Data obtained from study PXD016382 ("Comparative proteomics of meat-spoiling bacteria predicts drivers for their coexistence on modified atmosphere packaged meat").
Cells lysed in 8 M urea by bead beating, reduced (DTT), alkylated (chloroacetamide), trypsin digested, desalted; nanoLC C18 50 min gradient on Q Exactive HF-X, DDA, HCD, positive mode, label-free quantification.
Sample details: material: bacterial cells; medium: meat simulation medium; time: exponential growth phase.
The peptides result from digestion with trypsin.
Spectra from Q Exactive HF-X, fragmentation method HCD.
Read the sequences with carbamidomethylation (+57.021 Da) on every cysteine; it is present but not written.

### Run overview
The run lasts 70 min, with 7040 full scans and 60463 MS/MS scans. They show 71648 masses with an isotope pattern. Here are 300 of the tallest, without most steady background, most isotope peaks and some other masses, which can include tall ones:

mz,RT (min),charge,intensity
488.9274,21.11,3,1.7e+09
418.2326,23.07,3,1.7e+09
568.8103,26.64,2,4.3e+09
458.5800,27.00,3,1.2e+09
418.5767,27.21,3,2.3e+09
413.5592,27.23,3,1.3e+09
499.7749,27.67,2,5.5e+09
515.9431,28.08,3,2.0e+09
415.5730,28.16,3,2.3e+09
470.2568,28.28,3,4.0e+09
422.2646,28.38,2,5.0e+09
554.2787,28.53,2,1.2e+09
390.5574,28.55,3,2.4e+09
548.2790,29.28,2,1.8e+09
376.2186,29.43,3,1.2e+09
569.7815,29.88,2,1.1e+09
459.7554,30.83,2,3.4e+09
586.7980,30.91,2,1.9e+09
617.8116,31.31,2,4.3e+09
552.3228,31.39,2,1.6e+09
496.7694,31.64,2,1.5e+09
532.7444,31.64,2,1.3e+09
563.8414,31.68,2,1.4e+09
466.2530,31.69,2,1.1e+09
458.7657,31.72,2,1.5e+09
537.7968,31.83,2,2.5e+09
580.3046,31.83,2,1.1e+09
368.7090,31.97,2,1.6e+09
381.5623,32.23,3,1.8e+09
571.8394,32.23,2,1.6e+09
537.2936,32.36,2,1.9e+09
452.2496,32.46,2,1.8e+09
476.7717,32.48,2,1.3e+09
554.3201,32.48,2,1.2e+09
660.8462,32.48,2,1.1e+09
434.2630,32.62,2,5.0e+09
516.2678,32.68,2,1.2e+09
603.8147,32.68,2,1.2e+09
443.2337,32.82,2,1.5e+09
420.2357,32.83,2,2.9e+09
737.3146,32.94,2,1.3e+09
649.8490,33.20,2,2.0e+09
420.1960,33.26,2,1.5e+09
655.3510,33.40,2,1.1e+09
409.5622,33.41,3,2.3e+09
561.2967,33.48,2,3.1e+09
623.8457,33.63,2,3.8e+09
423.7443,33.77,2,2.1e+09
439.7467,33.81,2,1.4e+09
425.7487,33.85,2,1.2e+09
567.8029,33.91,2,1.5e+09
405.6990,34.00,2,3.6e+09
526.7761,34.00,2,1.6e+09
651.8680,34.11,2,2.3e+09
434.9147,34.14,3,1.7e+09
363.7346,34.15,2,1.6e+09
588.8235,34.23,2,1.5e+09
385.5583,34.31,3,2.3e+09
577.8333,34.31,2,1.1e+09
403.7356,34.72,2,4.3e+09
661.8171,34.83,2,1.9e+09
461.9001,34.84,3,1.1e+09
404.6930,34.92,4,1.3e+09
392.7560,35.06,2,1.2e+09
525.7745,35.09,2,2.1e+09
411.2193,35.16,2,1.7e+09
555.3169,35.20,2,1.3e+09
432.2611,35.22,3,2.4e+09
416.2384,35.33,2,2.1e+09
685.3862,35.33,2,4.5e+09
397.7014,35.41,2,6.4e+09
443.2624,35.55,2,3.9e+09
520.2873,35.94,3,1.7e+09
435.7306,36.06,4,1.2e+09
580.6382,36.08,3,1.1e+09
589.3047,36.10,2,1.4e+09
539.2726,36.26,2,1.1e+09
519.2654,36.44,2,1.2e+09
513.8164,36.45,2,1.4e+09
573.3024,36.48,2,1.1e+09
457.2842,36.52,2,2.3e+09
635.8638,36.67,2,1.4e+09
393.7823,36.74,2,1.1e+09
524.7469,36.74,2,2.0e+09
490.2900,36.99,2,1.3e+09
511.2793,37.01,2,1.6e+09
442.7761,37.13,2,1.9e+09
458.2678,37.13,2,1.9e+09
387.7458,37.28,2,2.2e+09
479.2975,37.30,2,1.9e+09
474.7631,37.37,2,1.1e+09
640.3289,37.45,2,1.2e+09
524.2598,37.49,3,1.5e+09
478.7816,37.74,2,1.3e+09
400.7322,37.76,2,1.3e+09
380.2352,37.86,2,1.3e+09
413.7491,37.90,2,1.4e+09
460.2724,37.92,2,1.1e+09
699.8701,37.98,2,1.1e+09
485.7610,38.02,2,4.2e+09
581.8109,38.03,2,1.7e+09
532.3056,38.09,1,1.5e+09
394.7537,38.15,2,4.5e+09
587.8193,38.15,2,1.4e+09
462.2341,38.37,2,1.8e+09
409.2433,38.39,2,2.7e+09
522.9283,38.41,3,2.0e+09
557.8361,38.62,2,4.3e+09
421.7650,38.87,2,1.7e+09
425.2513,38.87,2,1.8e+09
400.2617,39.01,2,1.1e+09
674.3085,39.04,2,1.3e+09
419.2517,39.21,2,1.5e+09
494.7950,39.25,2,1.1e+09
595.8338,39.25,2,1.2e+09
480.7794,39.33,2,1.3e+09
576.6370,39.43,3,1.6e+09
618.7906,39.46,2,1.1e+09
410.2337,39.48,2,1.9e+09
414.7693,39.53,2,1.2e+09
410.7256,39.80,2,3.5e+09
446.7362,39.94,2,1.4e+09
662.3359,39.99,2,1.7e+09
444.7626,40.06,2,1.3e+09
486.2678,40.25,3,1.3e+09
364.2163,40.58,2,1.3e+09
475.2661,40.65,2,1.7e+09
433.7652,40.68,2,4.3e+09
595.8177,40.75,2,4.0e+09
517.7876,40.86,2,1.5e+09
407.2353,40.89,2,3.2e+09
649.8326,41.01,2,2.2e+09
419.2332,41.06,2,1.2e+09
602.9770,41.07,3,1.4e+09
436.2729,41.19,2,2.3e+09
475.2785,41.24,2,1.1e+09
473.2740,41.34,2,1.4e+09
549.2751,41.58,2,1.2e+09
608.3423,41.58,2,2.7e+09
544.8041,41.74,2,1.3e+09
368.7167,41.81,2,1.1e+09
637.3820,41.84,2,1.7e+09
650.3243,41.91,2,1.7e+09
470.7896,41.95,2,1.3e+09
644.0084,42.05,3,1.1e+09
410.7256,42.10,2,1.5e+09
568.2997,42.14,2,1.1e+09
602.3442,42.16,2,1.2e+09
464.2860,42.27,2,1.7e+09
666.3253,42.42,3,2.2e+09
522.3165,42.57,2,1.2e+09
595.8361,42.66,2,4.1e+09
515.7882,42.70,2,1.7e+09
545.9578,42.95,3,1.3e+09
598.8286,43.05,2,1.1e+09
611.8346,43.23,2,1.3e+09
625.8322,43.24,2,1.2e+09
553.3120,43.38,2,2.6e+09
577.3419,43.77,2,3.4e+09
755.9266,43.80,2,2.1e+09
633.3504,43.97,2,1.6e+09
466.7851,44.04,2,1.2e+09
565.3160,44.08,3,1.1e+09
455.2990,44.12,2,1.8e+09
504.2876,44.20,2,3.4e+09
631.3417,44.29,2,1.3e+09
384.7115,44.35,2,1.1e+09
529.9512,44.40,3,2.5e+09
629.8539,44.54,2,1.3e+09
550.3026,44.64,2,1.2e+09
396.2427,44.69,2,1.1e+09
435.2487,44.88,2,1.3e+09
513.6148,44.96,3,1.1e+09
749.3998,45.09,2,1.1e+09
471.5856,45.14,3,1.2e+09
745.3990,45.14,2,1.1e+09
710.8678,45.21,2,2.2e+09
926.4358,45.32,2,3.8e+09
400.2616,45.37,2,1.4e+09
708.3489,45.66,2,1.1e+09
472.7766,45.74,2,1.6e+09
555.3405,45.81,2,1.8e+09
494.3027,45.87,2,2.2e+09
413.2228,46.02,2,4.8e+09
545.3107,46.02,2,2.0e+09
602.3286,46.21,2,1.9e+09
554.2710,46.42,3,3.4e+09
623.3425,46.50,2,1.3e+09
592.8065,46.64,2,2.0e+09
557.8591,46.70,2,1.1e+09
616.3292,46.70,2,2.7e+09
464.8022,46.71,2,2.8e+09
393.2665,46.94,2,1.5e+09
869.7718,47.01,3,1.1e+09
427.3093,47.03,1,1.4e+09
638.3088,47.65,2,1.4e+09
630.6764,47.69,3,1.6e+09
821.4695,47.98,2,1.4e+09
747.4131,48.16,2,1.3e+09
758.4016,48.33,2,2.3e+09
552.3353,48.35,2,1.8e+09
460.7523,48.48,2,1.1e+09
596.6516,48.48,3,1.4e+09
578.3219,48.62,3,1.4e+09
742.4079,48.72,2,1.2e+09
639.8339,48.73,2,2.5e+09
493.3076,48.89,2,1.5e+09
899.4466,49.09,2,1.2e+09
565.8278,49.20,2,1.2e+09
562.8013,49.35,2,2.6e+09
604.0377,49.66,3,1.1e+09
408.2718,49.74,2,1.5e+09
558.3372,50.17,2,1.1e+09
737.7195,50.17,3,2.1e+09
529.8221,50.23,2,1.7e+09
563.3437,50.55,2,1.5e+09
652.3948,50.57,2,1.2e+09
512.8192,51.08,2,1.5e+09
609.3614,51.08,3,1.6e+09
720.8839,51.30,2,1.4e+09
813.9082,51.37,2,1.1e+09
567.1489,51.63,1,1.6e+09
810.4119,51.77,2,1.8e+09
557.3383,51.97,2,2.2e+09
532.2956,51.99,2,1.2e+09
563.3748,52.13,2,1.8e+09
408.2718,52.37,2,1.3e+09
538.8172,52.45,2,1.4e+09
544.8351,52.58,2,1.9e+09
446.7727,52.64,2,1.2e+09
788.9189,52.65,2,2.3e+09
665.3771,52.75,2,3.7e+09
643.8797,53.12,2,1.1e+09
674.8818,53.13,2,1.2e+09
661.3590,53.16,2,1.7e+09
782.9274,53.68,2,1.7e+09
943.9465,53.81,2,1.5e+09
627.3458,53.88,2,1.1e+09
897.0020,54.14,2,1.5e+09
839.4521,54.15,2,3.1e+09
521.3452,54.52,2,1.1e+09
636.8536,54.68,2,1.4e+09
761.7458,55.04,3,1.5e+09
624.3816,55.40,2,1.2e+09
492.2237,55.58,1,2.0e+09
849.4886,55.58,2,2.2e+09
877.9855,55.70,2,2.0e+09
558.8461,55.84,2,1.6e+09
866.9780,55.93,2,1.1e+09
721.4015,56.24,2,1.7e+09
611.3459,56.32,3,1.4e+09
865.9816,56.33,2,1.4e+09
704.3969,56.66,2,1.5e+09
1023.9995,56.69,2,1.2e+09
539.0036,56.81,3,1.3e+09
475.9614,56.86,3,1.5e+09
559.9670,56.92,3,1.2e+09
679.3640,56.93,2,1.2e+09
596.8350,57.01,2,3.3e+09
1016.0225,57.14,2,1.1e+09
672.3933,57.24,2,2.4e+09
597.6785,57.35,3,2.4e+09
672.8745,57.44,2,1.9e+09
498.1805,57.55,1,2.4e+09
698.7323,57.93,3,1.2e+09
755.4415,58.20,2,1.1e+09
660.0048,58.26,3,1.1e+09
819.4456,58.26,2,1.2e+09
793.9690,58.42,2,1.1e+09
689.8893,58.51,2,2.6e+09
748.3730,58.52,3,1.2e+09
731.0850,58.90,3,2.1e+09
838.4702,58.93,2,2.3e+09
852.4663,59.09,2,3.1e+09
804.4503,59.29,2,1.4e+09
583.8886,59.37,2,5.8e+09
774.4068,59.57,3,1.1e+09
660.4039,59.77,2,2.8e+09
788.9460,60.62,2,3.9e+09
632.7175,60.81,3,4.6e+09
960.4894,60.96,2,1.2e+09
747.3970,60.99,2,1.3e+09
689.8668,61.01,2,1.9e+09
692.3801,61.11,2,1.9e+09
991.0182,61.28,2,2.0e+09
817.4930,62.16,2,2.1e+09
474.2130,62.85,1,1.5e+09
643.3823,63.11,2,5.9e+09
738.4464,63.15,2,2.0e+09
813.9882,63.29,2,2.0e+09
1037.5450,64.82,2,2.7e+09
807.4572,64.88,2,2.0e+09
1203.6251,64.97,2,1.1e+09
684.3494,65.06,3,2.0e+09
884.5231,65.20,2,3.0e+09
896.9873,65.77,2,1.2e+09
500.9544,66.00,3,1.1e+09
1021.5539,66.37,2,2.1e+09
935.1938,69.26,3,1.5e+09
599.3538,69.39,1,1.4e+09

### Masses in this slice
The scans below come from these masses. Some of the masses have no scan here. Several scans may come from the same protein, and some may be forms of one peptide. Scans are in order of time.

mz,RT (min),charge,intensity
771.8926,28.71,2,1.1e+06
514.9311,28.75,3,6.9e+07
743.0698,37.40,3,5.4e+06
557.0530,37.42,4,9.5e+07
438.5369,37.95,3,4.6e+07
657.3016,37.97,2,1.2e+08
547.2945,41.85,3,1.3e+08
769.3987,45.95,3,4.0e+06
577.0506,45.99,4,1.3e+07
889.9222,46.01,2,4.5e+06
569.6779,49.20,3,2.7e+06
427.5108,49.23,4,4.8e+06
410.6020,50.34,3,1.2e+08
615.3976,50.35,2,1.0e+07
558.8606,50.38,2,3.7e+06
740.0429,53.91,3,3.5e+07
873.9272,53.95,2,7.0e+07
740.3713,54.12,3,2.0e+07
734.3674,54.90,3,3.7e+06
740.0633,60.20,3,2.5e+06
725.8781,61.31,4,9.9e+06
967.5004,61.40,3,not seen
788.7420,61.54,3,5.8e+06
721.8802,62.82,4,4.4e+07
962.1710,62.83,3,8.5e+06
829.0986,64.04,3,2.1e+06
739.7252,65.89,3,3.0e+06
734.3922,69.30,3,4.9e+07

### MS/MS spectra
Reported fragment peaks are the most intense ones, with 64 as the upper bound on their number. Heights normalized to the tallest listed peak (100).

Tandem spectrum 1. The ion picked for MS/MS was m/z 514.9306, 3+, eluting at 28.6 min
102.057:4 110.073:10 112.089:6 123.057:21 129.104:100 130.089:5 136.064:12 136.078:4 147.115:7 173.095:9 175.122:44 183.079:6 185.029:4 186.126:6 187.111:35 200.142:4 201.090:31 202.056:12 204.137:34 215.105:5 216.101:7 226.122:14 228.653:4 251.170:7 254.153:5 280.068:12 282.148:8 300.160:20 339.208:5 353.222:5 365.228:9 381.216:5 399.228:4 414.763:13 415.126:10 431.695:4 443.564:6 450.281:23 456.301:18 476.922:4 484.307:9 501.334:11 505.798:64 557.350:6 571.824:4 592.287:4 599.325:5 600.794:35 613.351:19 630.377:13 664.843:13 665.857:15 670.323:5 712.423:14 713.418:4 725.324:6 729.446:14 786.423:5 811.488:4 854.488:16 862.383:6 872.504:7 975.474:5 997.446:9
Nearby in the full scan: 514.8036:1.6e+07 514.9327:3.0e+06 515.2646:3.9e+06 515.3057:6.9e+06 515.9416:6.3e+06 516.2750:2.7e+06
Matched peaks:
- y1 +K, 147.115
- y2 +G, 204.137
- y6, 725.324
- y7 +H, 862.383
- y7^2+, 431.695
- y8 +I, 975.474
- y10^2+ +PQ, 600.794
- y11^2+ +K, 664.843
- y11^3+, 443.564
- b2 +DV, 215.105
- b11^2+, 670.323
- y1-18, 129.104
- y1-17, 130.089
- y2-18, 186.126
- y10-17^2+, 592.287
- a2, 187.111
- imm(E), 102.057
- imm(H), 110.073
- imm(Y), 136.078
Interpretation: DVKPQIHENYDGK (firm, 99%)

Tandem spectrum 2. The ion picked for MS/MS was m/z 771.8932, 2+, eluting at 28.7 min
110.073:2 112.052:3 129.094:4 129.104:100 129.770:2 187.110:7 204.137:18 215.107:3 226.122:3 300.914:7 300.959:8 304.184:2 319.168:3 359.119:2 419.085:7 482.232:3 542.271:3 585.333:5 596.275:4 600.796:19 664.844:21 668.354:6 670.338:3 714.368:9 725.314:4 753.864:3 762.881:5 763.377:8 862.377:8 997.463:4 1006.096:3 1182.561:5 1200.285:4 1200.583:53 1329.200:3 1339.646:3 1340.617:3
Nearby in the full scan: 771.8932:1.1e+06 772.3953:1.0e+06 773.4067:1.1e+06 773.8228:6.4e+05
The same neutral mass as scan 1, in a different charge state and at about the same time. The peaks in common include that scan's b2, y2, y6, y7, y10^2+ and y11^2+.
Matched peaks:
- y2 +GK, 204.137
- y3 +D, 319.168
- y4 +Y, 482.232
- y5 +N, 596.275
- y6 +E, 725.314
- y7 +H, 862.377
- y10 +PQI, 1200.583
- y10^2+, 600.796
- y11^2+ +K, 664.844
- y12^2+ +V, 714.368
- b2 +DV, 215.107
- b11, 1339.646
- y1-18, 129.104
- y10-18, 1182.561
- a2, 187.110
- p-18^2+, 762.881
- p-17^2+, 763.377
- int. PQ, 226.122
- imm(H), 110.073
Interpretation: DVKPQIHENYDGK (firm, 99%)

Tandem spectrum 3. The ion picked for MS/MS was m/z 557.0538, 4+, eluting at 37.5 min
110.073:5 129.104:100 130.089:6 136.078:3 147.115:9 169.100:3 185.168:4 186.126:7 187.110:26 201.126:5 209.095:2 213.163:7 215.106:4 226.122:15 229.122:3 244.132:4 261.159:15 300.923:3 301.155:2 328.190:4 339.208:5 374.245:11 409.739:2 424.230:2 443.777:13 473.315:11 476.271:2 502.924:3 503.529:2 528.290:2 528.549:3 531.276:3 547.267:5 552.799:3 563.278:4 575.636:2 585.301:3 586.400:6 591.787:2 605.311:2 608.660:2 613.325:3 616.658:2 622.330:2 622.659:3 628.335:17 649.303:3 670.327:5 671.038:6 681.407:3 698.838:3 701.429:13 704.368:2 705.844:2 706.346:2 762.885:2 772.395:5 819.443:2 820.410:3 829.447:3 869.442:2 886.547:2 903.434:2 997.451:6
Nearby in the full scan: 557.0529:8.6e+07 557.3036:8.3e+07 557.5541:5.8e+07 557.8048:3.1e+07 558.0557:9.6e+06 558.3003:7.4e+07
Compared with scan 1, this peptide measures about 682.42 Da heavier. The peaks in common include scan 1's b2, b11^2+ and y1. Moved by the same mass, divided by the ion's charge: that scan's y2 to 886.547 (y8 here), y11^3+ to 671.038 (y17^3+ here).
Matched peaks:
- y1 +K, 147.115
- y2 +N, 261.159
- y3 +L, 374.245
- y4 +V, 473.315
- y5 +I, 586.400
- y6 +D, 701.429
- y8 +GK, 886.547
- y8^2+, 443.777
- y12^2+, 704.368
- y14^2+ +IH, 829.447
- y16^3+ +PQ, 628.335
- y17^3+ +K, 671.038
- y17^4+, 503.529
- b2 +DV, 215.106
- b6, 681.407
- b7^2+ +H, 409.739
- b9^2+ +EN, 531.276
- b11^2+ +YD, 670.327
- b12^2+ +G, 698.838
- b13^2+ +K, 762.885
- b14^3+ +D, 547.267
- y1-18, 129.104
- y1-17, 130.089
- y2-17, 244.132
- a2, 187.110
- p-17^4+, 552.799
- int. IV-28, 185.168
- int. GK, 186.126
- int. DI-28, 201.126
- int. IV, 213.163
- int. PQ, 226.122
- int. DI, 229.122
- int. DGK, 301.155
- int. DIV, 328.190
- int. PQI, 339.208
- int. PQIH, 476.271
- int. PQIHE, 605.311
- imm(H), 110.073
- imm(Y), 136.078
Interpretation: DVKPQIHENYDGKDIVLNK (firm, 99%)

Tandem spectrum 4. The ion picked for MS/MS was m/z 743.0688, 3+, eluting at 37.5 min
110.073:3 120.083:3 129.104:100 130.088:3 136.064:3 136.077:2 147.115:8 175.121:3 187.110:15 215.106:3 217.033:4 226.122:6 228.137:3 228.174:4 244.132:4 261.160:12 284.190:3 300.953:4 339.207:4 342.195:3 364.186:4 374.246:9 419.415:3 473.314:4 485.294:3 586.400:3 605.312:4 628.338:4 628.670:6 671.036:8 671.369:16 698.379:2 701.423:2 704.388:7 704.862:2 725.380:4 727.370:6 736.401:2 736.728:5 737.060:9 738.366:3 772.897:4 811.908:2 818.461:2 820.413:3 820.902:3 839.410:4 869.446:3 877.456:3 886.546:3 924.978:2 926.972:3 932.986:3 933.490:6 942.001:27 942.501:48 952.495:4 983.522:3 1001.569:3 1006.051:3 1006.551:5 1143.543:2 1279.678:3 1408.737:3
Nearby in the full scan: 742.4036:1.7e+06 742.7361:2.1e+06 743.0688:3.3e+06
Matched peaks:
- y1 +K, 147.115
- y2 +N, 261.160
- y3 +L, 374.246
- y4 +V, 473.314
- y5 +I, 586.400
- y6 +D, 701.423
- y8 +GK, 886.546
- y9 +D, 1001.569
- y13^2+, 772.897
- y16^2+ +PQI, 942.001
- y16^3+, 628.338
- y17^2+ +K, 1006.051
- y17^3+, 671.036
- b2 +DV, 215.106
- b7, 818.461
- y1-18, 129.104
- y1-17, 130.088
- y2-17, 244.132
- y16-18^2+, 932.986
- y16-17^2+, 933.490
- a2, 187.110
- p-18^3+, 736.401
- p-17^3+, 736.728
- int. PQI, 339.207
- int. PQIHE, 605.312
- imm(H), 110.073
- imm(Y), 136.077
- y16^3+ isotope, 628.670
- y17^3+ isotope, 671.369
- p-17^3+ isotope, 737.060
- y16^2+ isotope, 942.501
- y17^2+ isotope, 1006.551
Interpretation: DVKPQIHENYDGKDIVLNK selected as M+2 (fair, 65%); else DVKPQIHEN(deam)YDGKDIVLNK selected as M+1 (speculative, 30%)
Deamidation and a 13C precursor both add about 1 Da.

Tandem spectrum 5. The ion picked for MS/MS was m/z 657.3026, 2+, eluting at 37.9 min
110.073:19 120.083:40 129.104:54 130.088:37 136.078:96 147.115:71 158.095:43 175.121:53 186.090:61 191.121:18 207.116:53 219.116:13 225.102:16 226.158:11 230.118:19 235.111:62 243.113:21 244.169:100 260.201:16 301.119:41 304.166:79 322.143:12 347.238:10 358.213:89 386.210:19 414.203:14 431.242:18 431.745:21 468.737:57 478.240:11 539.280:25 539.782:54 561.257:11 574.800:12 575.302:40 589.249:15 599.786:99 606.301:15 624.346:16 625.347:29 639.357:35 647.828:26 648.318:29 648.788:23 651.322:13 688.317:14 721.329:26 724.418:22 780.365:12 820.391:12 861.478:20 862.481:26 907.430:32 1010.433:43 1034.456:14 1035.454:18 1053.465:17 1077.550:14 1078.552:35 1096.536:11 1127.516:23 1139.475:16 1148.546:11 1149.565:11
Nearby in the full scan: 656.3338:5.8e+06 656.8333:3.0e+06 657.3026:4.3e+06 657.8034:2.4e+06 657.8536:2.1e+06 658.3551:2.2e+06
Matched peaks:
- y1 +R, 175.121
- y2 +E, 304.166
- y5 +AFE, 651.322
- y6 +E, 780.365
- y7^2+ +R, 468.737
- y9^2+ +FD, 599.786
- b8, 1010.433
- b9 +E, 1139.475
- y1-17, 158.095
- a2, 235.111
- p-17^2+, 648.788
- imm(F), 120.083
Interpretation: DFDREAFEER (firm, 99%)

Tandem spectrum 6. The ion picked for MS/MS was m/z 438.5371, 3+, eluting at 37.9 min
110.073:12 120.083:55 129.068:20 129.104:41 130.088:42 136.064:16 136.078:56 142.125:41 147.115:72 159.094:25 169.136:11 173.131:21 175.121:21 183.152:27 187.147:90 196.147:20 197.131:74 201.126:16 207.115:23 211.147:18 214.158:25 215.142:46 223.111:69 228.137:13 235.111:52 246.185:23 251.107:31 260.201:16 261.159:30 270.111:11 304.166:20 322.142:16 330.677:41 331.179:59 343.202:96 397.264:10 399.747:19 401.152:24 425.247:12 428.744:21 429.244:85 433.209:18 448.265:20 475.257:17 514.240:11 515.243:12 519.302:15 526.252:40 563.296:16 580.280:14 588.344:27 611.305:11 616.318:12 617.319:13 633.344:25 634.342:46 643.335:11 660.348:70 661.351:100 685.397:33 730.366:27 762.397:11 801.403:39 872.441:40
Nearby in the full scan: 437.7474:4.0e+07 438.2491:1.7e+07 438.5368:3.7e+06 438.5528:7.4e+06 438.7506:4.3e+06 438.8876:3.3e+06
Matched peaks:
- y1 +R, 175.121
- y2 +E, 304.166
- y3 +E, 433.209
- y4 +F, 580.280
- y8^2+, 526.252
- a2, 235.111
- imm(F), 120.083
Interpretation: DFDREAFEER (good, 90%)

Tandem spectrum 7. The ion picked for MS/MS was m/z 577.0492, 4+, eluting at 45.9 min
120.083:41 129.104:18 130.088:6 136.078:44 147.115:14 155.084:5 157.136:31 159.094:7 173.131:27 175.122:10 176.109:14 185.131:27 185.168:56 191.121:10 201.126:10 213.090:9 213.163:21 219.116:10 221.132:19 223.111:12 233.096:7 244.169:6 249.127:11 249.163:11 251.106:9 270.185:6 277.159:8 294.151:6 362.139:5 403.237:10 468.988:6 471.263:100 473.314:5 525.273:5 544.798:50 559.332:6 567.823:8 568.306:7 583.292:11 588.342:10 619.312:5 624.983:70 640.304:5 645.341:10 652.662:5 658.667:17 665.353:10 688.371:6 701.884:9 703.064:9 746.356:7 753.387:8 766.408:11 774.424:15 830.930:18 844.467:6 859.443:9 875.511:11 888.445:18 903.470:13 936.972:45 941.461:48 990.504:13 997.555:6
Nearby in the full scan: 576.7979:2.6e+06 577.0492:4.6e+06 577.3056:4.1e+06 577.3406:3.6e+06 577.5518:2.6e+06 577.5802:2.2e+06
Matched peaks:
- y1 +R, 175.122
- y3 +VE, 403.237
- y11^2+, 645.341
- y12^2+ +I, 701.884
- y13^2+ +E, 766.408
- y14^2+ +E, 830.930
- y15^2+ +D, 888.445
- y16^2+ +P, 936.972
- y16^3+, 624.983
- y17^3+ +T, 658.667
- b2 +IA, 185.131
- a2, 157.136
- imm(F), 120.083
Interpretation: IAFTPDEEIGRGPEKFDVER (firm, 99%)

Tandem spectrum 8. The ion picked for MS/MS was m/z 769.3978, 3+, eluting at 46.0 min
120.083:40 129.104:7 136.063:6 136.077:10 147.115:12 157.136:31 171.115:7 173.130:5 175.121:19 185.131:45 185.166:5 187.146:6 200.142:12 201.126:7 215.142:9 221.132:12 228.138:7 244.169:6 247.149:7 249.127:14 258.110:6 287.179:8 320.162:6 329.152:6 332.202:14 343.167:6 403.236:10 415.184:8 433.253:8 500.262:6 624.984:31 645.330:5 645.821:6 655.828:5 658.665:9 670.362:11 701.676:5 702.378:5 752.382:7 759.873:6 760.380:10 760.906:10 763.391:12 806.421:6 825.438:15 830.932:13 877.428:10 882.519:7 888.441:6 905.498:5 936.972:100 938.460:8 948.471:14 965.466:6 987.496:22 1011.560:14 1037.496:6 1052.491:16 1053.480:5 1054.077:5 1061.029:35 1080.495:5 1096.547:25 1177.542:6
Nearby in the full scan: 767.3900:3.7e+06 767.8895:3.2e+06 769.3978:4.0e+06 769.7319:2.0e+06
Matched peaks:
- y1 +R, 175.121
- y3 +VE, 403.236
- y14^2+, 830.932
- y15^2+ +D, 888.441
- y16^2+ +P, 936.972
- y17^2+ +T, 987.496
- y17^3+, 658.665
- y18^2+ +F, 1061.029
- y19^2+ +A, 1096.547
- b2 +IA, 185.131
- b3 +F, 332.202
- b4 +T, 433.253
- b6 +PD, 645.330
- a2, 157.136
- p-17^3+, 763.391
- int. IG, 171.115
- int. FT-28, 221.132
- int. FT, 249.127
- int. AFT, 320.162
- imm(F), 120.083
Interpretation: IAFTPDEEIGRGPEKFDVER selected as M+1 (good, 90%)

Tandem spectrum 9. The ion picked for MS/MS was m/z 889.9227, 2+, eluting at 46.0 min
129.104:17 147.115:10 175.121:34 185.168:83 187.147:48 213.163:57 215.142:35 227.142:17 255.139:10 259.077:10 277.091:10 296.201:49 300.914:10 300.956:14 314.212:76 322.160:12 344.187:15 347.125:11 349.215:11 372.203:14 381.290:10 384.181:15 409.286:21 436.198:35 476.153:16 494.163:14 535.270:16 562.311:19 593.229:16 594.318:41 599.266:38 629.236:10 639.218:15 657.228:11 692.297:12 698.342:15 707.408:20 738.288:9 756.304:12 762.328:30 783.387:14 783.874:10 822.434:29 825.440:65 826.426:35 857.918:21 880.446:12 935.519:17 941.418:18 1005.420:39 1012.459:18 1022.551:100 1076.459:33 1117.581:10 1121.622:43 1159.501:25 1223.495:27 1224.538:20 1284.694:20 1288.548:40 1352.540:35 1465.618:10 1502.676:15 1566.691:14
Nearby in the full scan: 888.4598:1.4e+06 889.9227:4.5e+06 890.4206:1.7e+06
Matched peaks:
- y1 +R, 175.121
- y2 +M(ox), 322.160
- y3 +N, 436.198
- y4 +Y, 599.266
- y5 +Y, 762.328
- y7 +DQ, 1005.420
- y8 +A, 1076.459
- y9 +M(ox), 1223.495
- y10 +E, 1352.540
- y11 +I, 1465.618
- y12 +T, 1566.691
- b2 +VI, 213.163
- b3 +T, 314.212
- y3-64, 372.203
- y4-64, 535.270
- y7-64, 941.418
- y8-64, 1012.459
- y9-64, 1159.501
- y10-64, 1288.548
- y12-64, 1502.676
- b3-18, 296.201
- b4-18, 409.286
- b8-64, 825.440
- a2, 185.168
- p-64^2+, 857.918
- int. TIE, 344.187
Interpretation: VITIEM(ox)ADQYYNM(ox)R (firm, 99%)

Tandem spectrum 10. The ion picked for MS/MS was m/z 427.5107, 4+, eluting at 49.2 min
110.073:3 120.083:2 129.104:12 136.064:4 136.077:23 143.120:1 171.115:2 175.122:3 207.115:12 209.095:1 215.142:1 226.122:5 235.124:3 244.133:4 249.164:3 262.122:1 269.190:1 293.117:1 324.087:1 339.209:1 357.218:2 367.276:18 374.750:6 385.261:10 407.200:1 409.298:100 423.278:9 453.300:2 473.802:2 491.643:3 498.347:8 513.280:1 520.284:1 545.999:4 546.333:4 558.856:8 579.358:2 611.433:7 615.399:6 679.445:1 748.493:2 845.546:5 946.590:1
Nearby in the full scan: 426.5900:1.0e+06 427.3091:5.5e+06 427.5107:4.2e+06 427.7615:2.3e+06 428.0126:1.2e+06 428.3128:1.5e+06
Matched peaks:
- y1 +R, 175.122
- y3 +PI, 385.261
- y4 +I, 498.347
- y5 +I, 611.433
- y6 +H, 748.493
- y6^2+, 374.750
- y7 +P, 845.546
- y7^2+, 423.278
- y8 +T, 946.590
- y8^2+, 473.802
- y10^2+ +GI, 558.856
- y11^2+ +L, 615.399
- y12^2+ +K, 679.445
- y12^3+, 453.300
- y13^3+ +D, 491.643
- y14^3+ +Y, 545.999
- a2, 207.115
- int. DKL, 357.218
- int. YDK, 407.200
- int. YDKL, 520.284
- imm(H), 110.073
- imm(Y), 136.077
- y14^3+ isotope, 546.333
Interpretation: AYDKLGITPHIIPIR (firm, 99%)

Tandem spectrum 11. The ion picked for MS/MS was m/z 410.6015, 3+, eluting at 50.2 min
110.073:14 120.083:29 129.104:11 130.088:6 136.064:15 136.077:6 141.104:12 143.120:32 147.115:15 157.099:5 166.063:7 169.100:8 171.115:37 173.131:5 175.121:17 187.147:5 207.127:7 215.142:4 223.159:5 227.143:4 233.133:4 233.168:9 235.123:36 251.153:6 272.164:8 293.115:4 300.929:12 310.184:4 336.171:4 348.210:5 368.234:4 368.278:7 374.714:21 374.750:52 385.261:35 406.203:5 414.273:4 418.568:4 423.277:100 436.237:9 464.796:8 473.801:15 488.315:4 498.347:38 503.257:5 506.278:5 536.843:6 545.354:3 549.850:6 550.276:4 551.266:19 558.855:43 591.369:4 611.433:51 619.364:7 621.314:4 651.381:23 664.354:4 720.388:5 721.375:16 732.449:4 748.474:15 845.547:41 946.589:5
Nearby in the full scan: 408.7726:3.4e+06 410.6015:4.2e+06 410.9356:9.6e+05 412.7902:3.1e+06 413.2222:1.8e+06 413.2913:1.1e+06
Relative to scan 10, the neutral mass is about 477.23 Da lighter. Shared peaks include scan 10's y4, y5, y6^2+, y7, y7^2+, y8, y8^2+ and y10^2+.
Matched peaks:
- y1 +R, 175.121
- y3 +PI, 385.261
- y4 +I, 498.347
- y5 +I, 611.433
- y6^2+ +H, 374.750
- y7 +P, 845.547
- y7^2+, 423.277
- y8 +T, 946.589
- y8^2+, 473.801
- y10^2+ +GI, 558.855
- b2 +LG, 171.115
- b6, 619.364
- b6^2+, 310.184
- b7 +I, 732.449
- y3-17, 368.234
- y8-18^2+, 464.796
- y10-18^2+, 549.850
- a2, 143.120
- a6, 591.369
- int. IT-28, 187.147
- int. PH-28, 207.127
- int. IT, 215.142
- int. HI-28, 223.159
- int. PH, 235.123
- int. HI, 251.153
- int. GIT, 272.164
- int. TPH, 336.171
- int. PHI, 348.210
- imm(H), 110.073
Interpretation: LGITPHIIPIR (firm, 99%)

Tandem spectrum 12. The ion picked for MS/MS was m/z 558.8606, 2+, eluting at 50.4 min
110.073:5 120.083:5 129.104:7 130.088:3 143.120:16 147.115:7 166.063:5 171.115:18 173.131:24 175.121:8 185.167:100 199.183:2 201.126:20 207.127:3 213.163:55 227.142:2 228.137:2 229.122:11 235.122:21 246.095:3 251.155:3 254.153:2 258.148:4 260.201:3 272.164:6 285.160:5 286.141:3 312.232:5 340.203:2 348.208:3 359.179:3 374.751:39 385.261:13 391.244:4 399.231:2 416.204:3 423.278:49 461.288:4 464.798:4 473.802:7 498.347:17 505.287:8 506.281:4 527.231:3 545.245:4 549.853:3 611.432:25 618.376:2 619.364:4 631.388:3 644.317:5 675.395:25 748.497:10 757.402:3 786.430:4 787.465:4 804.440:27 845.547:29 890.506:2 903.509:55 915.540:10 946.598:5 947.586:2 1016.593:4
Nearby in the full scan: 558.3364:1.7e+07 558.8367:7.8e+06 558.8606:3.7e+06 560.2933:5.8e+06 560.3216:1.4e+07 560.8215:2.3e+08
Relative to scan 11, the neutral mass is about 113.08 Da lighter. Recurring here: that scan's y3, y4, y5, y6^2+, y7, y7^2+, y8 and y8^2+. Moved by the same mass: scan 11's b6 to 506.281 (b5 here), b7 to 619.364 (b6 here).
Matched peaks:
- y1 +R, 175.121
- y3 +PI, 385.261
- y4 +I, 498.347
- y5 +I, 611.432
- y6 +H, 748.497
- y6^2+, 374.751
- y7 +P, 845.547
- y7^2+, 423.278
- y8 +T, 946.598
- y8^2+, 473.802
- b2 +GI, 171.115
- b3 +T, 272.164
- b5 +PH, 506.281
- b6 +I, 619.364
- y8-18^2+, 464.798
- b3-18, 254.153
- a2, 143.120
- p-18^2+, 549.853
- int. PHI, 348.208
- imm(H), 110.073
Interpretation: GITPHIIPIR (good, 90%)

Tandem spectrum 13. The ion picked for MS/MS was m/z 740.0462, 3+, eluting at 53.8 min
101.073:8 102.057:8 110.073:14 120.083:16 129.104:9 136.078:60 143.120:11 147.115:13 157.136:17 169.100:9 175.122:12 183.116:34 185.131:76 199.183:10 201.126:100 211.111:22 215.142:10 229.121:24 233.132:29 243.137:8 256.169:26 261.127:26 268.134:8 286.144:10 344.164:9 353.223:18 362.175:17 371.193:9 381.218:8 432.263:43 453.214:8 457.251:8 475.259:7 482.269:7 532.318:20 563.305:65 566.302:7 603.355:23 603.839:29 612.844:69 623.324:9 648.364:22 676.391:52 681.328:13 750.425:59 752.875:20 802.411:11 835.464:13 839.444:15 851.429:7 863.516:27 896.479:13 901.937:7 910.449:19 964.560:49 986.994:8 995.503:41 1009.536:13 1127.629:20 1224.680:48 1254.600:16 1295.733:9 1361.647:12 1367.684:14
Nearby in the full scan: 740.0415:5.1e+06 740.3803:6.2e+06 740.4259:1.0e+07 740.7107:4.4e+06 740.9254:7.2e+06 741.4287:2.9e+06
Matched peaks:
- y1 +R, 175.122
- y4 +GTV, 432.263
- y5 +M, 563.305
- y6 +L, 676.391
- y8 +GY, 896.479
- y11 +DEN, 1254.600
- y12 +L, 1367.684
- y13^2+ +H, 752.875
- y14^2+ +V, 802.411
- y16^2+ +TD, 910.449
- y18^2+ +GL, 995.503
- b2 +EV, 229.121
- b3 +G, 286.144
- y16-17^2+, 901.937
- y18-17^2+, 986.994
- b2-18, 211.111
- b3-18, 268.134
- b4-18, 381.218
- b5-18, 482.269
- b13-18, 1361.647
- b13-18^2+, 681.328
- a1, 102.057
- a2, 201.126
- int. LT, 215.142
- int. TDVH, 453.214
- imm(H), 110.073
- imm(Y), 136.078
Interpretation: EVGLTDVHLDENGYLMGTVR (firm, 99%)
Looks chimeric with: IAAPYTIFAGQTVK [z=2] - y1 147.115, b2 185.131, b3 256.169, b4 353.223, y5 532.318, y6 603.355, y7 750.425, y8 863.516, y9 964.560, y10 1127.629, y11 1224.680

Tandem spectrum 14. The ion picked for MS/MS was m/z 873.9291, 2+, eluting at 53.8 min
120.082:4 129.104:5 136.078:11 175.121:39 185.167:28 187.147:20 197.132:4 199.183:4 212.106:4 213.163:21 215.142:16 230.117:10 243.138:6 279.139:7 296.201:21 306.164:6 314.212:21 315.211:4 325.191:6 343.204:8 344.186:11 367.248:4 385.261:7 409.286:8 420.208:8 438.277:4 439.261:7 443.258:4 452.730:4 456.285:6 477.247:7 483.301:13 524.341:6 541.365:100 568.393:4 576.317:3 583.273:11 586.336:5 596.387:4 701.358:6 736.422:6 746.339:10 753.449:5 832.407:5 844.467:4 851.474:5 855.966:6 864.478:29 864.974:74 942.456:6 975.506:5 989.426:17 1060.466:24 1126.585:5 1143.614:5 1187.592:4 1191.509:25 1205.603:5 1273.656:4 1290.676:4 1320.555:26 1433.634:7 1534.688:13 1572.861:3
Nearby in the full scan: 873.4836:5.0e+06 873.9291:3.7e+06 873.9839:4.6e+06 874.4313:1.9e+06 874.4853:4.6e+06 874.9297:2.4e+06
Against scan 9, the neutral mass is about 31.99 Da lighter. Recurring here: that scan's b2, b3 and y1. Shifted by that mass: that scan's y9 to 1191.509, y10 to 1320.555, y11 to 1433.634, y12 to 1534.688.
Matched peaks:
- y1 +R, 175.121
- y2 +M, 306.164
- y3 +N, 420.208
- y4 +Y, 583.273
- y5 +Y, 746.339
- y7 +DQ, 989.426
- y8 +A, 1060.466
- y9 +M, 1191.509
- y10 +E, 1320.555
- y11 +I, 1433.634
- y12 +T, 1534.688
- b2 +VI, 213.163
- b3 +T, 314.212
- b3-18, 296.201
- b4-18, 409.286
- a2, 185.167
- int. TIE, 344.186
- imm(Y), 136.078
Interpretation: VITIEMADQYYNMR (firm, 99%)
Looks chimeric with: QTLLFSATMPDPIRR [z=2] - b2 230.117, b3 343.204, b4 456.285, y4 541.365, y6 753.449, y10 1143.614, b11 1205.603, y11 1290.676

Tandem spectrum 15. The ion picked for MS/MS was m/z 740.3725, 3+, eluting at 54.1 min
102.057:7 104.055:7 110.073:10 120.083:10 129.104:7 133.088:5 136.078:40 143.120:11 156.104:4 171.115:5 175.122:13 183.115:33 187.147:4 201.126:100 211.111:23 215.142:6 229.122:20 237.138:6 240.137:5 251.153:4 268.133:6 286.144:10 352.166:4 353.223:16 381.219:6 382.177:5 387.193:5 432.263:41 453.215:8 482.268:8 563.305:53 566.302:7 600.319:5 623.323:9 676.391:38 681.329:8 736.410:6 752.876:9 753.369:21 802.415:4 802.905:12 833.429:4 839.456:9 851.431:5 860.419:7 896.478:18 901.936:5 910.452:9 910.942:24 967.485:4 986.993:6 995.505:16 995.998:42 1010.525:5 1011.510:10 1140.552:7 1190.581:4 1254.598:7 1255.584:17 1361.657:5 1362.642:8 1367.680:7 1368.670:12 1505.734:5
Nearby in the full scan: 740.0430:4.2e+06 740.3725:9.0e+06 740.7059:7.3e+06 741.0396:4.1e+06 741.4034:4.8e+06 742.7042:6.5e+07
Against scan 13, the neutral mass is about 0.98 Da heavier. Recurring here: that scan's b2, b3, y1, y4, y5, y6 and y8. Moved by the same mass, divided by the ion's charge: that scan's y11 to 1255.584, y12 to 1368.670, y13^2+ to 753.369, y14^2+ to 802.905, y16^2+ to 910.942.
Matched peaks:
- y1 +R, 175.122
- y4 +GTV, 432.263
- y5 +M, 563.305
- y6 +L, 676.391
- y7 +Y, 839.456
- y8 +G, 896.478
- y9 +N(deam), 1011.510
- y10 +E, 1140.552
- y11 +D, 1255.584
- y12 +L, 1368.670
- y13 +H, 1505.734
- y13^2+, 753.369
- y14^2+ +V, 802.905
- y15^2+ +D, 860.419
- y16^2+ +T, 910.942
- y17^2+ +L, 967.485
- y18^2+ +G, 995.998
- b2 +EV, 229.122
- b3 +G, 286.144
- b8, 851.431
- y16-18^2+, 901.936
- y18-18^2+, 986.993
- b2-18, 211.111
- b3-18, 268.133
- b4-18, 381.219
- b5-18, 482.268
- b8-18, 833.429
- b11-18, 1190.581
- b13-18, 1362.642
- a1, 102.057
- a2, 201.126
- int. GL-28, 143.120
- int. GL, 171.115
- int. LT-28, 187.147
- int. LT, 215.142
- int. VH, 237.138
- int. HL, 251.153
- int. DVH, 352.166
- int. GLTD, 387.193
- int. TDVH, 453.215
- imm(M), 104.055
- imm(H), 110.073
- imm(Y), 136.078
Interpretation: EVGLTDVHLDEN(deam)GYLMGTVR (firm, 98%)

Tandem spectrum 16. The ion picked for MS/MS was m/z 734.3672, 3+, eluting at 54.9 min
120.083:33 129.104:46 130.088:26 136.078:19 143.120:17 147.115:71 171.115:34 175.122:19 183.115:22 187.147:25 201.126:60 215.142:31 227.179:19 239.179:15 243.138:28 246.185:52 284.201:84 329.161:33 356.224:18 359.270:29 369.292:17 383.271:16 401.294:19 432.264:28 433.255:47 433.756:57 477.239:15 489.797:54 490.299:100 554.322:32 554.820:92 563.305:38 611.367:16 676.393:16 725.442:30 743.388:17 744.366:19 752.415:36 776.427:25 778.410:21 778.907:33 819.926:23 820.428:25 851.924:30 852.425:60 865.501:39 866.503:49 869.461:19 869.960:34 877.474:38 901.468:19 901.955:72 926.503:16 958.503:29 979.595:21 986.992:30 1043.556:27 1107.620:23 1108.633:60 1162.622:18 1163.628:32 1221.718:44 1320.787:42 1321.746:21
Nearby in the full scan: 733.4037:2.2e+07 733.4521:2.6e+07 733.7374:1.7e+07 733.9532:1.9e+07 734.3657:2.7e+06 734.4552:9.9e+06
Matched peaks:
- y1 +R, 175.122
- y4 +GTV, 432.264
- y5 +M, 563.305
- y6 +L, 676.393
- y13^2+, 744.366
- y18^2+, 986.992
- a2, 201.126
- imm(Y), 136.078
Interpretation: EVGLTDVHLDEN(-nh3)GYLMGTVR (speculative, 35%); else none of these (fair, 65%)

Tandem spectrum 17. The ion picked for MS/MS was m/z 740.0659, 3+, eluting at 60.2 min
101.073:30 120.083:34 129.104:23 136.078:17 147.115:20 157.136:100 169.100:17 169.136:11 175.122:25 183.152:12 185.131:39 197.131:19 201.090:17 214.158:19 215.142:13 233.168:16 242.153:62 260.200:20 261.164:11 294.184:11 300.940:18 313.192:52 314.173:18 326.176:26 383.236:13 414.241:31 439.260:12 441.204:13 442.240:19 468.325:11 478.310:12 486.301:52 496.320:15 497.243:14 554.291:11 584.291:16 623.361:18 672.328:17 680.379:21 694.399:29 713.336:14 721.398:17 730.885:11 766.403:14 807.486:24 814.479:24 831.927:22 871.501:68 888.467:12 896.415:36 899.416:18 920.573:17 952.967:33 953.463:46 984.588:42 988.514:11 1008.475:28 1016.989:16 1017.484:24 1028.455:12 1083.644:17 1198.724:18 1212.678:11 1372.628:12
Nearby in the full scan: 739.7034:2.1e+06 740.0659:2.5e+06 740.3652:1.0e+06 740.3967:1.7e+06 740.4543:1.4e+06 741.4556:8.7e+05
Matched peaks:
- y1 +K, 147.115
- y2 +I, 260.200
- y4 +PE, 486.301
- y5 +H, 623.361
- y6 +A, 694.399
- y7 +I, 807.486
- y8 +L, 920.573
- y9 +Y, 1083.644
- y10 +E, 1212.678
- y13^2+ +TAM(ox), 766.403
- y14^2+ +M, 831.927
- y15^2+ +I, 888.467
- y17^2+ +AE, 988.514
- b3 +AGI, 242.153
- b4 +A, 313.192
- b5 +E, 442.240
- y1-18, 129.104
- a2, 101.073
- a3, 214.158
- a5, 414.241
- int. IAE, 314.173
- imm(Y), 136.078
Interpretation: AGIAEIMTAM(ox)EYLIAHPEIK selected as M+1 (good, 85%); else none of these (speculative, 15%)

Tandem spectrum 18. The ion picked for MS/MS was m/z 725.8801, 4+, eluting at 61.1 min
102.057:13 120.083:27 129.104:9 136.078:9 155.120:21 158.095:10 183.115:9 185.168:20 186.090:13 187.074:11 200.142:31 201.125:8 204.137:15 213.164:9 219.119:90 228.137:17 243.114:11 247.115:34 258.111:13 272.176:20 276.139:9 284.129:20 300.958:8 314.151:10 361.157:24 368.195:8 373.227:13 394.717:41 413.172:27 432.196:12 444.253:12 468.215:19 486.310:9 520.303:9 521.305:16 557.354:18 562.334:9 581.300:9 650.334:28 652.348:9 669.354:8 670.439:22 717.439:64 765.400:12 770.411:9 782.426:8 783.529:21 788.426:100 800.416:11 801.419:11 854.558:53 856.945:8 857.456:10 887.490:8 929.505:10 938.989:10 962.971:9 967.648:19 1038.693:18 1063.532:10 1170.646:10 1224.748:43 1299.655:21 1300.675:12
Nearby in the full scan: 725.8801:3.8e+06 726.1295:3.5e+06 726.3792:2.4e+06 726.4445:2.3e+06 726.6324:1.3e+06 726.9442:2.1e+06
Matched peaks:
- y2 +GK, 204.137
- y5 +KTE, 562.334
- y7 +PE, 788.426
- y7^2+, 394.717
- y8 +V, 887.490
- y8^2+, 444.253
- y12, 1299.655
- y12^2+, 650.334
- b2 +M(ox)V, 247.115
- b3 +N, 361.157
- b4 +A, 432.196
- b15^2+, 801.419
- y1-18, 129.104
- y7-18, 770.411
- b2-64, 183.115
- b4-64, 368.195
- a2, 219.119
- int. NAG, 243.114
- int. PAD, 284.129
- int. NAGA, 314.151
- int. PADE, 413.172
- imm(E), 102.057
- imm(F), 120.083
Interpretation: M(ox)VNAGALFAEFHALLPADEVPEKTEGK (good, 90%)
Looks chimeric with: QVGEAIAILALTPR [z=2] - b2 228.137, y2 272.176, y3 373.227, y4 486.310, y6 670.439, y8 854.558, y9 967.648, y12 1224.748

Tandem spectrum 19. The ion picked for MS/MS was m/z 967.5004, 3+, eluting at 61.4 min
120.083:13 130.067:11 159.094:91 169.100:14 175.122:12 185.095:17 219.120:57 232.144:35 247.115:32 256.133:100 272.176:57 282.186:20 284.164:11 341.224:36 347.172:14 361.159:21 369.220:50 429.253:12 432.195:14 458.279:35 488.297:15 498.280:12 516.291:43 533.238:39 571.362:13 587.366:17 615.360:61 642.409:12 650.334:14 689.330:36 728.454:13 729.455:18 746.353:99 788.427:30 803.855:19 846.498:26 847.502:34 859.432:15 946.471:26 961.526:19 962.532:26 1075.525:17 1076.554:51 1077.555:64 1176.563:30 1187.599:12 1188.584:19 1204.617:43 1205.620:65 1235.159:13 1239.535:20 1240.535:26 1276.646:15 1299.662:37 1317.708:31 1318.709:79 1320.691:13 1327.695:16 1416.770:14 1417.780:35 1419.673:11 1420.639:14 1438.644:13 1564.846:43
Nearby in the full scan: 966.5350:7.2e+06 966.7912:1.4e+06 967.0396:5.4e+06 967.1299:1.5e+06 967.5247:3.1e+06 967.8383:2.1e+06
The same neutral mass as scan 18, at another charge and at about the same time. Recurring here: that scan's b2, b3, b4, y7, y12 and y12^2+.
Matched peaks:
- y7, 788.427
- y12, 1299.662
- y12^2+, 650.334
- y23^2+, 1235.159
- y25^2+ +NA, 1327.695
- b2 +M(ox)V, 247.115
- b3 +N, 361.159
- b4 +A, 432.195
- a2, 219.120
- imm(F), 120.083
Interpretation: M(ox)VNAGALFAEFHALLPADEVPEKTEGK (tentative, 60%); else none of these (tentative, 40%)

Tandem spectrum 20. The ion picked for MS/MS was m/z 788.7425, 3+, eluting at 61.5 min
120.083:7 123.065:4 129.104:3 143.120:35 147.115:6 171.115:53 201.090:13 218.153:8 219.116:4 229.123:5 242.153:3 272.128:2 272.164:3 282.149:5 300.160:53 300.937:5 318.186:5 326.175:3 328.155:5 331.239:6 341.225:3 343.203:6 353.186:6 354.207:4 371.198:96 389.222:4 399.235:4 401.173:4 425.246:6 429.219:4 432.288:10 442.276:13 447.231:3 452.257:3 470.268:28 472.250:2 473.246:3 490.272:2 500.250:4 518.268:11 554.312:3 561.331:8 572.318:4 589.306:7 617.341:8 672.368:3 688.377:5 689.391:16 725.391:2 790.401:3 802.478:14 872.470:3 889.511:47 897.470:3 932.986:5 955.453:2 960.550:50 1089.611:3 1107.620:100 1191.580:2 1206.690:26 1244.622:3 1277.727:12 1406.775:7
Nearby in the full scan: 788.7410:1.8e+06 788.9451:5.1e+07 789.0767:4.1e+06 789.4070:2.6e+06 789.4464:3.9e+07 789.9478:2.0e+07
Matched peaks:
- y1 +K, 147.115
- y4 +FTG, 452.257
- y9, 955.453
- y11 +HV, 1191.580
- y15^2+, 790.401
- y17^2+ +TI, 897.470
- y18^2+ +A, 932.986
- b4, 401.173
- y1-18, 129.104
- imm(F), 120.083
Interpretation: GDLDVATIGFLAHVDTATDFTGK (good, 90%)
Looks chimeric with: AVEAVFASIQETLAK [z=2] - b2 171.115, y2 218.153, b3 300.160, y3 331.239, b4 371.198, y4 432.288, b5 470.268, y5 561.331, b6 617.341, b7 688.377, y6 689.391, y7 802.478, y8 889.511, y9 960.550, y10 1107.620, y11 1206.690, y12 1277.727, y13 1406.775

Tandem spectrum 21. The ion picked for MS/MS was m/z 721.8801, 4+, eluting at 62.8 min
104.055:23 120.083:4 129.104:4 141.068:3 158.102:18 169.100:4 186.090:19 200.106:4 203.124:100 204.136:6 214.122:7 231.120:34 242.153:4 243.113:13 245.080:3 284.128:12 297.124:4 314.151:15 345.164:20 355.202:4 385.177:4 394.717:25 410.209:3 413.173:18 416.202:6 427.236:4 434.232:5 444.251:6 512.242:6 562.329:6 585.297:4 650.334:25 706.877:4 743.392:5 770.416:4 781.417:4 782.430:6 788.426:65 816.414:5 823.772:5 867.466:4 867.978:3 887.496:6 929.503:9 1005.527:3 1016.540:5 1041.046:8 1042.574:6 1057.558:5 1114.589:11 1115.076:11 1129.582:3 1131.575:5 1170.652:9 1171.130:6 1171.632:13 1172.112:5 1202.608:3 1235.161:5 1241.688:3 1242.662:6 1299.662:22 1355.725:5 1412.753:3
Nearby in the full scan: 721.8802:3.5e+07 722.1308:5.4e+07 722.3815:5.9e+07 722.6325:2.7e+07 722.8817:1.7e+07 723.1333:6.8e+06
Compared with scan 18, the neutral mass is about 16.00 Da lighter. The peaks in common include scan 18's y2, y5, y7, y7^2+, y8, y8^2+, y12 and y12^2+. Shifted by that mass: scan 18's b2 to 231.120, b3 to 345.164, b4 to 416.202.
Matched peaks:
- y2 +GK, 204.136
- y4 +TE, 434.232
- y5 +K, 562.329
- y7 +PE, 788.426
- y7^2+, 394.717
- y8 +V, 887.496
- y8^2+, 444.251
- y9 +E, 1016.540
- y10 +D, 1131.575
- y11 +A, 1202.608
- y12 +P, 1299.662
- y12^2+, 650.334
- y13 +L, 1412.753
- y13^2+, 706.877
- y16^2+ +HAL, 867.466
- y18^2+ +EF, 1005.527
- y19^2+ +A, 1041.046
- y20^2+ +F, 1114.589
- y20^3+, 743.392
- y21^2+ +L, 1171.130
- y23^2+ +GA, 1235.161
- y23^3+, 823.772
- b2 +MV, 231.120
- b3 +N, 345.164
- b4 +A, 416.202
- y1-18, 129.104
- y7-18, 770.416
- a2, 203.124
- int. PA, 169.100
- int. NA, 186.090
- int. AGA, 200.106
- int. VN, 214.122
- int. GAL, 242.153
- int. NAG, 243.113
- int. DE, 245.080
- int. PAD, 284.128
- int. NAGA, 314.151
- int. PEK, 355.202
- int. PADE, 413.173
- int. PADEV, 512.242
- int. PEKTE, 585.297
- imm(M), 104.055
- imm(F), 120.083
- y21^2+ isotope, 1171.632
Interpretation: MVNAGALFAEFHALLPADEVPEKTEGK (firm, 99%)

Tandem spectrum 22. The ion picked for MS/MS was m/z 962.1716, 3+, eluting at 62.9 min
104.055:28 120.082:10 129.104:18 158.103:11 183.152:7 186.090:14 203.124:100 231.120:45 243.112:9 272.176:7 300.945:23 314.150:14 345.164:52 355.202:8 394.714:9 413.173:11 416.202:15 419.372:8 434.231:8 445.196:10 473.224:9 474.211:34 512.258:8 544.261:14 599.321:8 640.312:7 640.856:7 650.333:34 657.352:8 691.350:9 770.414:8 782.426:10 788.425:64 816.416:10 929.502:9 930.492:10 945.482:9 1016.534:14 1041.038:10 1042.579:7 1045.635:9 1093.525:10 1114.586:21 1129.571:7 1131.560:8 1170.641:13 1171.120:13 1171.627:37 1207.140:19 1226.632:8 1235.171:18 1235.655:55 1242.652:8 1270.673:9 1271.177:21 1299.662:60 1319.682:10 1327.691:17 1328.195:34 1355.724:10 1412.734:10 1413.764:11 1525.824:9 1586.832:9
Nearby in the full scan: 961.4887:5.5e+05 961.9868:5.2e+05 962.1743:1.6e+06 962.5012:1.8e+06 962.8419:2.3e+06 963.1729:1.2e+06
The same neutral mass as scan 21, at another charge and at about the same time. Recurring here: that scan's y10, y12, y12^2+, y13, y19^2+, y20^2+, y21^2+ and y23^2+.
Matched peaks:
- y4, 434.231
- y7 +PEK, 788.425
- y7^2+, 394.714
- y9 +EV, 1016.534
- y10 +D, 1131.560
- y12 +PA, 1299.662
- y12^2+, 650.333
- y13 +L, 1412.734
- y14 +L, 1525.824
- y19^2+, 1041.038
- y20^2+ +F, 1114.586
- y21^2+ +L, 1171.120
- y23^2+ +GA, 1235.171
- y24^2+ +A, 1270.673
- y25^2+ +N, 1327.691
- b2 +MV, 231.120
- b3 +N, 345.164
- b4 +A, 416.202
- b5 +G, 473.224
- b6 +A, 544.261
- b7 +L, 657.352
- y1-18, 129.104
- y7-18, 770.414
- y23-17^2+, 1226.632
- b7-17, 640.312
- a2, 203.124
- int. NA, 186.090
- int. NAG, 243.112
- int. NAGA, 314.150
- int. PEK, 355.202
- int. PADE, 413.173
- imm(M), 104.055
- imm(F), 120.082
- y24^2+ isotope, 1271.177
- y25^2+ isotope, 1328.195
Interpretation: MVNAGALFAEFHALLPADEVPEKTEGK (firm, 99%)

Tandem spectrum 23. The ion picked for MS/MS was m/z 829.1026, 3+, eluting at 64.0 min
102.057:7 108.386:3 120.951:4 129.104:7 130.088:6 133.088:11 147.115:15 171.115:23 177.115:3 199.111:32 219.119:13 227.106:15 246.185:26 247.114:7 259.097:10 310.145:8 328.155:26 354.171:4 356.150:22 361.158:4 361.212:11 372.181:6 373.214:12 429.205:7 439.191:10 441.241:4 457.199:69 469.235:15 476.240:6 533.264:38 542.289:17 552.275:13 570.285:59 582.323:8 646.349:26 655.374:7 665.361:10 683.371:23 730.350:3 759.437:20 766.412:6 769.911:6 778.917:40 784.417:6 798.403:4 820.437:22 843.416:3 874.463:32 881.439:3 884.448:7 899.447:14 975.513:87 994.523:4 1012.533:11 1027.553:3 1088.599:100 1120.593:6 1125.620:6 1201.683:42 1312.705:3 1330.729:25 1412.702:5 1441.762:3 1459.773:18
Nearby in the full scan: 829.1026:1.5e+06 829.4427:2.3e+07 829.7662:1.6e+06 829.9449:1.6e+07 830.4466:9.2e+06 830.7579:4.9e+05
Relative to scan 18, the neutral mass is about 415.21 Da lighter. Shared peaks include that scan's b2 and b3. Shifted by that mass: scan 18's y7 to 373.214 (y3 here), y12 to 884.448 (y8 here).
Matched peaks:
- y1 +K, 147.115
- y3 +PE, 373.214
- y8, 884.448
- y19^2+, 1027.553
- b2 +M(ox)V, 247.114
- b3 +N, 361.158
- y1-18, 129.104
- y1-17, 130.088
- y11-18^2+, 582.323
- a2, 219.119
- imm(E), 102.057
Interpretation: M(ox)VNAGALFAEFHALLPADEVPEK (good, 90%)
Looks chimeric with: TPEEILTDILGDDVK [z=2] - b2 199.111, y2 246.185, b3 328.155, y3 361.212, b4 457.199, y4 476.240, y5 533.264, b5 570.285, y6 646.349, b6 683.371, y7 759.437, b7 784.417, y8 874.463, b8 899.447, y9 975.513, b9 1012.533, y10 1088.599, b10 1125.620, y11 1201.683, y12 1330.729, b13 1412.702, y13 1459.773

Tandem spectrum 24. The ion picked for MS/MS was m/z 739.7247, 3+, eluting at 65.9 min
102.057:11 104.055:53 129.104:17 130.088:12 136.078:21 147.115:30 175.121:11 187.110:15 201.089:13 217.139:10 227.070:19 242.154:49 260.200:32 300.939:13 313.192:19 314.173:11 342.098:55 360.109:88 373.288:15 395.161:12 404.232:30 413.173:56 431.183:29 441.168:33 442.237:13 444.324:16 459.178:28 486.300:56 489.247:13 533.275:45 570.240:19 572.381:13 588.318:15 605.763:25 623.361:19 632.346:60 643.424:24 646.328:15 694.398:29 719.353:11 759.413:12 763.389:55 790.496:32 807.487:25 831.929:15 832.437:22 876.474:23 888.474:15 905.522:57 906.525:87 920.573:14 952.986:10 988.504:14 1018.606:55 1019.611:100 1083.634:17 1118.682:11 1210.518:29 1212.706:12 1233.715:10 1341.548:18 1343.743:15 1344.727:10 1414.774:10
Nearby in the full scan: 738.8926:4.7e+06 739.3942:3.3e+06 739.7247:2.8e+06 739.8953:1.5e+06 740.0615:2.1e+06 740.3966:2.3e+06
Matched peaks:
- y1 +K, 147.115
- y2 +I, 260.200
- y4 +PE, 486.300
- y5 +H, 623.361
- y6 +A, 694.398
- y7 +I, 807.487
- y8 +L, 920.573
- y9 +Y, 1083.634
- y12 +AME, 1414.774
- y14^2+ +M(ox)T, 831.929
- y15^2+ +I, 888.474
- y16^2+ +E, 952.986
- y17^2+ +A, 988.504
- b3 +AGI, 242.154
- b4 +A, 313.192
- b5 +E, 442.237
- y1-18, 129.104
- y1-17, 130.088
- int. IAE, 314.173
- imm(E), 102.057
- imm(M), 104.055
- imm(Y), 136.078
- y14^2+ isotope, 832.437
Interpretation: AGIAEIM(ox)TAMEYLIAHPEIK (good, 90%); else AGIAEIMTAM(ox)EYLIAHPEIK (speculative, 10%)
Localization is not certain.
Looks chimeric with: EDDVLDFAQALIK [z=2] - b3 360.109, y3 373.288, y4 444.324, b4 459.178, y5 572.381, y6 643.424, y7 790.496, y8 905.522, y9 1018.606

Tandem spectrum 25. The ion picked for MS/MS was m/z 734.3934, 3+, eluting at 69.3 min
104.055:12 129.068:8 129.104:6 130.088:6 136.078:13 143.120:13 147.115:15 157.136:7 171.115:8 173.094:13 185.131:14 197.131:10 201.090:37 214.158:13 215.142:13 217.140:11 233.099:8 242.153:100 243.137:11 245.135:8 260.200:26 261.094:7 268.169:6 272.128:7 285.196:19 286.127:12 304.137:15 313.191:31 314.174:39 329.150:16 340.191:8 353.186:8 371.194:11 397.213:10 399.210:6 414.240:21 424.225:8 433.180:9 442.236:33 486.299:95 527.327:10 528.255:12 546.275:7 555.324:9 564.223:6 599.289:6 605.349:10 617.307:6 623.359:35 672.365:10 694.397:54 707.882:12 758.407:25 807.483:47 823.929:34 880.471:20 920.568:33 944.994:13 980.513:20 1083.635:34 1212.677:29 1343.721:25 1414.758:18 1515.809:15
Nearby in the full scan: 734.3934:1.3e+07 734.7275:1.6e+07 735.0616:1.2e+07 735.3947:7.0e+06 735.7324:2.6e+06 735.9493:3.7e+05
Against scan 24, the neutral mass is about 15.99 Da lighter. The peaks in common include scan 24's y2, y4, y5, y6, y7, y8, y9 and y12. Shifted by that mass, divided by the ion's charge: scan 24's y14^2+ to 823.929, y15^2+ to 880.471, y16^2+ to 944.994, y17^2+ to 980.513.
Matched peaks:
- y1 +K, 147.115
- y2 +I, 260.200
- y4 +PE, 486.299
- y5 +H, 623.359
- y6 +A, 694.397
- y7 +I, 807.483
- y8 +L, 920.568
- y9 +Y, 1083.635
- y10 +E, 1212.677
- y11 +M, 1343.721
- y11^2+, 672.365
- y12 +A, 1414.758
- y12^2+, 707.882
- y13 +T, 1515.809
- y13^2+, 758.407
- y14^2+ +M, 823.929
- y15^2+ +I, 880.471
- y16^2+ +E, 944.994
- y17^2+ +A, 980.513
- b2 +AG, 129.068
- b3 +I, 242.153
- b4 +A, 313.191
- b5 +E, 442.236
- b6 +I, 555.324
- y1-18, 129.104
- y1-17, 130.088
- y5-18, 605.349
- b5-18, 424.225
- a3, 214.158
- a4, 285.196
- a5, 414.240
- a6, 527.327
- int. GI-28, 143.120
- int. IA-28, 157.136
- int. GI, 171.115
- int. TA, 173.094
- int. IA, 185.131
- int. AE, 201.090
- int. EI-28, 215.142
- int. IM-28, 217.140
- int. MT, 233.099
- int. EI, 243.137
- int. IM, 245.135
- int. ME, 261.094
- int. MTA-18, 286.127
- int. MTA, 304.137
- int. IAE, 314.174
- int. PEI, 340.191
- int. TAME, 433.180
- imm(M), 104.055
- imm(Y), 136.078
Interpretation: AGIAEIMTAMEYLIAHPEIK (firm, 99%)

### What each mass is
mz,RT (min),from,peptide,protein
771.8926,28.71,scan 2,DVKPQIHENYDGK,pepT
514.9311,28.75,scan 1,DVKPQIHENYDGK,pepT
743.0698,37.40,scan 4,DVKPQIHENYDGKDIVLNK selected as M+2 (uncertain),pepT
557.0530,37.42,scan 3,DVKPQIHENYDGKDIVLNK,pepT
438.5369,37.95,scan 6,DFDREAFEER,pepT
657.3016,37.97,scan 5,DFDREAFEER,pepT
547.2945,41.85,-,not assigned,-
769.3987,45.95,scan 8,IAFTPDEEIGRGPEKFDVER selected as M+1,pepT
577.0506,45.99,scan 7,IAFTPDEEIGRGPEKFDVER,pepT
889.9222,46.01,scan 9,VITIEM(ox)ADQYYNM(ox)R,pepT
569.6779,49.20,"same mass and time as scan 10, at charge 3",AYDKLGITPHIIPIR,pepT
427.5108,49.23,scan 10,AYDKLGITPHIIPIR,pepT
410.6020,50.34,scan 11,LGITPHIIPIR,pepT
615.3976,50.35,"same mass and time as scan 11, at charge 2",LGITPHIIPIR,pepT
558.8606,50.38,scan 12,GITPHIIPIR,pepT
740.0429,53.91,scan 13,EVGLTDVHLDENGYLMGTVR,pepT
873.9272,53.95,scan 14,VITIEMADQYYNMR,pepT
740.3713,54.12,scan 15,EVGLTDVHLDEN(deam)GYLMGTVR,pepT
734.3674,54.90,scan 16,EVGLTDVHLDEN(-nh3)GYLMGTVR (only a guess),"pepT, if the peptide is right"
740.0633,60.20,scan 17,AGIAEIMTAM(ox)EYLIAHPEIK selected as M+1,pepT
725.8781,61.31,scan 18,M(ox)VNAGALFAEFHALLPADEVPEKTEGK,pepT
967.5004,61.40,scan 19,M(ox)VNAGALFAEFHALLPADEVPEKTEGK (uncertain),"pepT, if the peptide is right"
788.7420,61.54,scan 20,GDLDVATIGFLAHVDTATDFTGK,pepT
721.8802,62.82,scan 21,MVNAGALFAEFHALLPADEVPEKTEGK,pepT
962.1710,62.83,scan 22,MVNAGALFAEFHALLPADEVPEKTEGK,pepT
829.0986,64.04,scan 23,M(ox)VNAGALFAEFHALLPADEVPEK,pepT
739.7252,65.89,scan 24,AGIAEIM(ox)TAMEYLIAHPEIK (site uncertain),pepT
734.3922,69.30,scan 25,AGIAEIMTAMEYLIAHPEIK,pepT

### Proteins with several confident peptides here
- Scans 1, 2, 3, 4, 5, 6, 7, 8, 9, 10, 11, 12, 13, 14, 15, 17, 18, 20, 21, 22, 23, 24 and 25: 13 peptides of Peptidase T (pepT, A0A1D2LGF3). These scans cover residues 45-106, 143-162, 168-187, 232-258, 282-291, 310-323 and 339-353 of its 406 residues. Scans 16 and 19 may belong here too.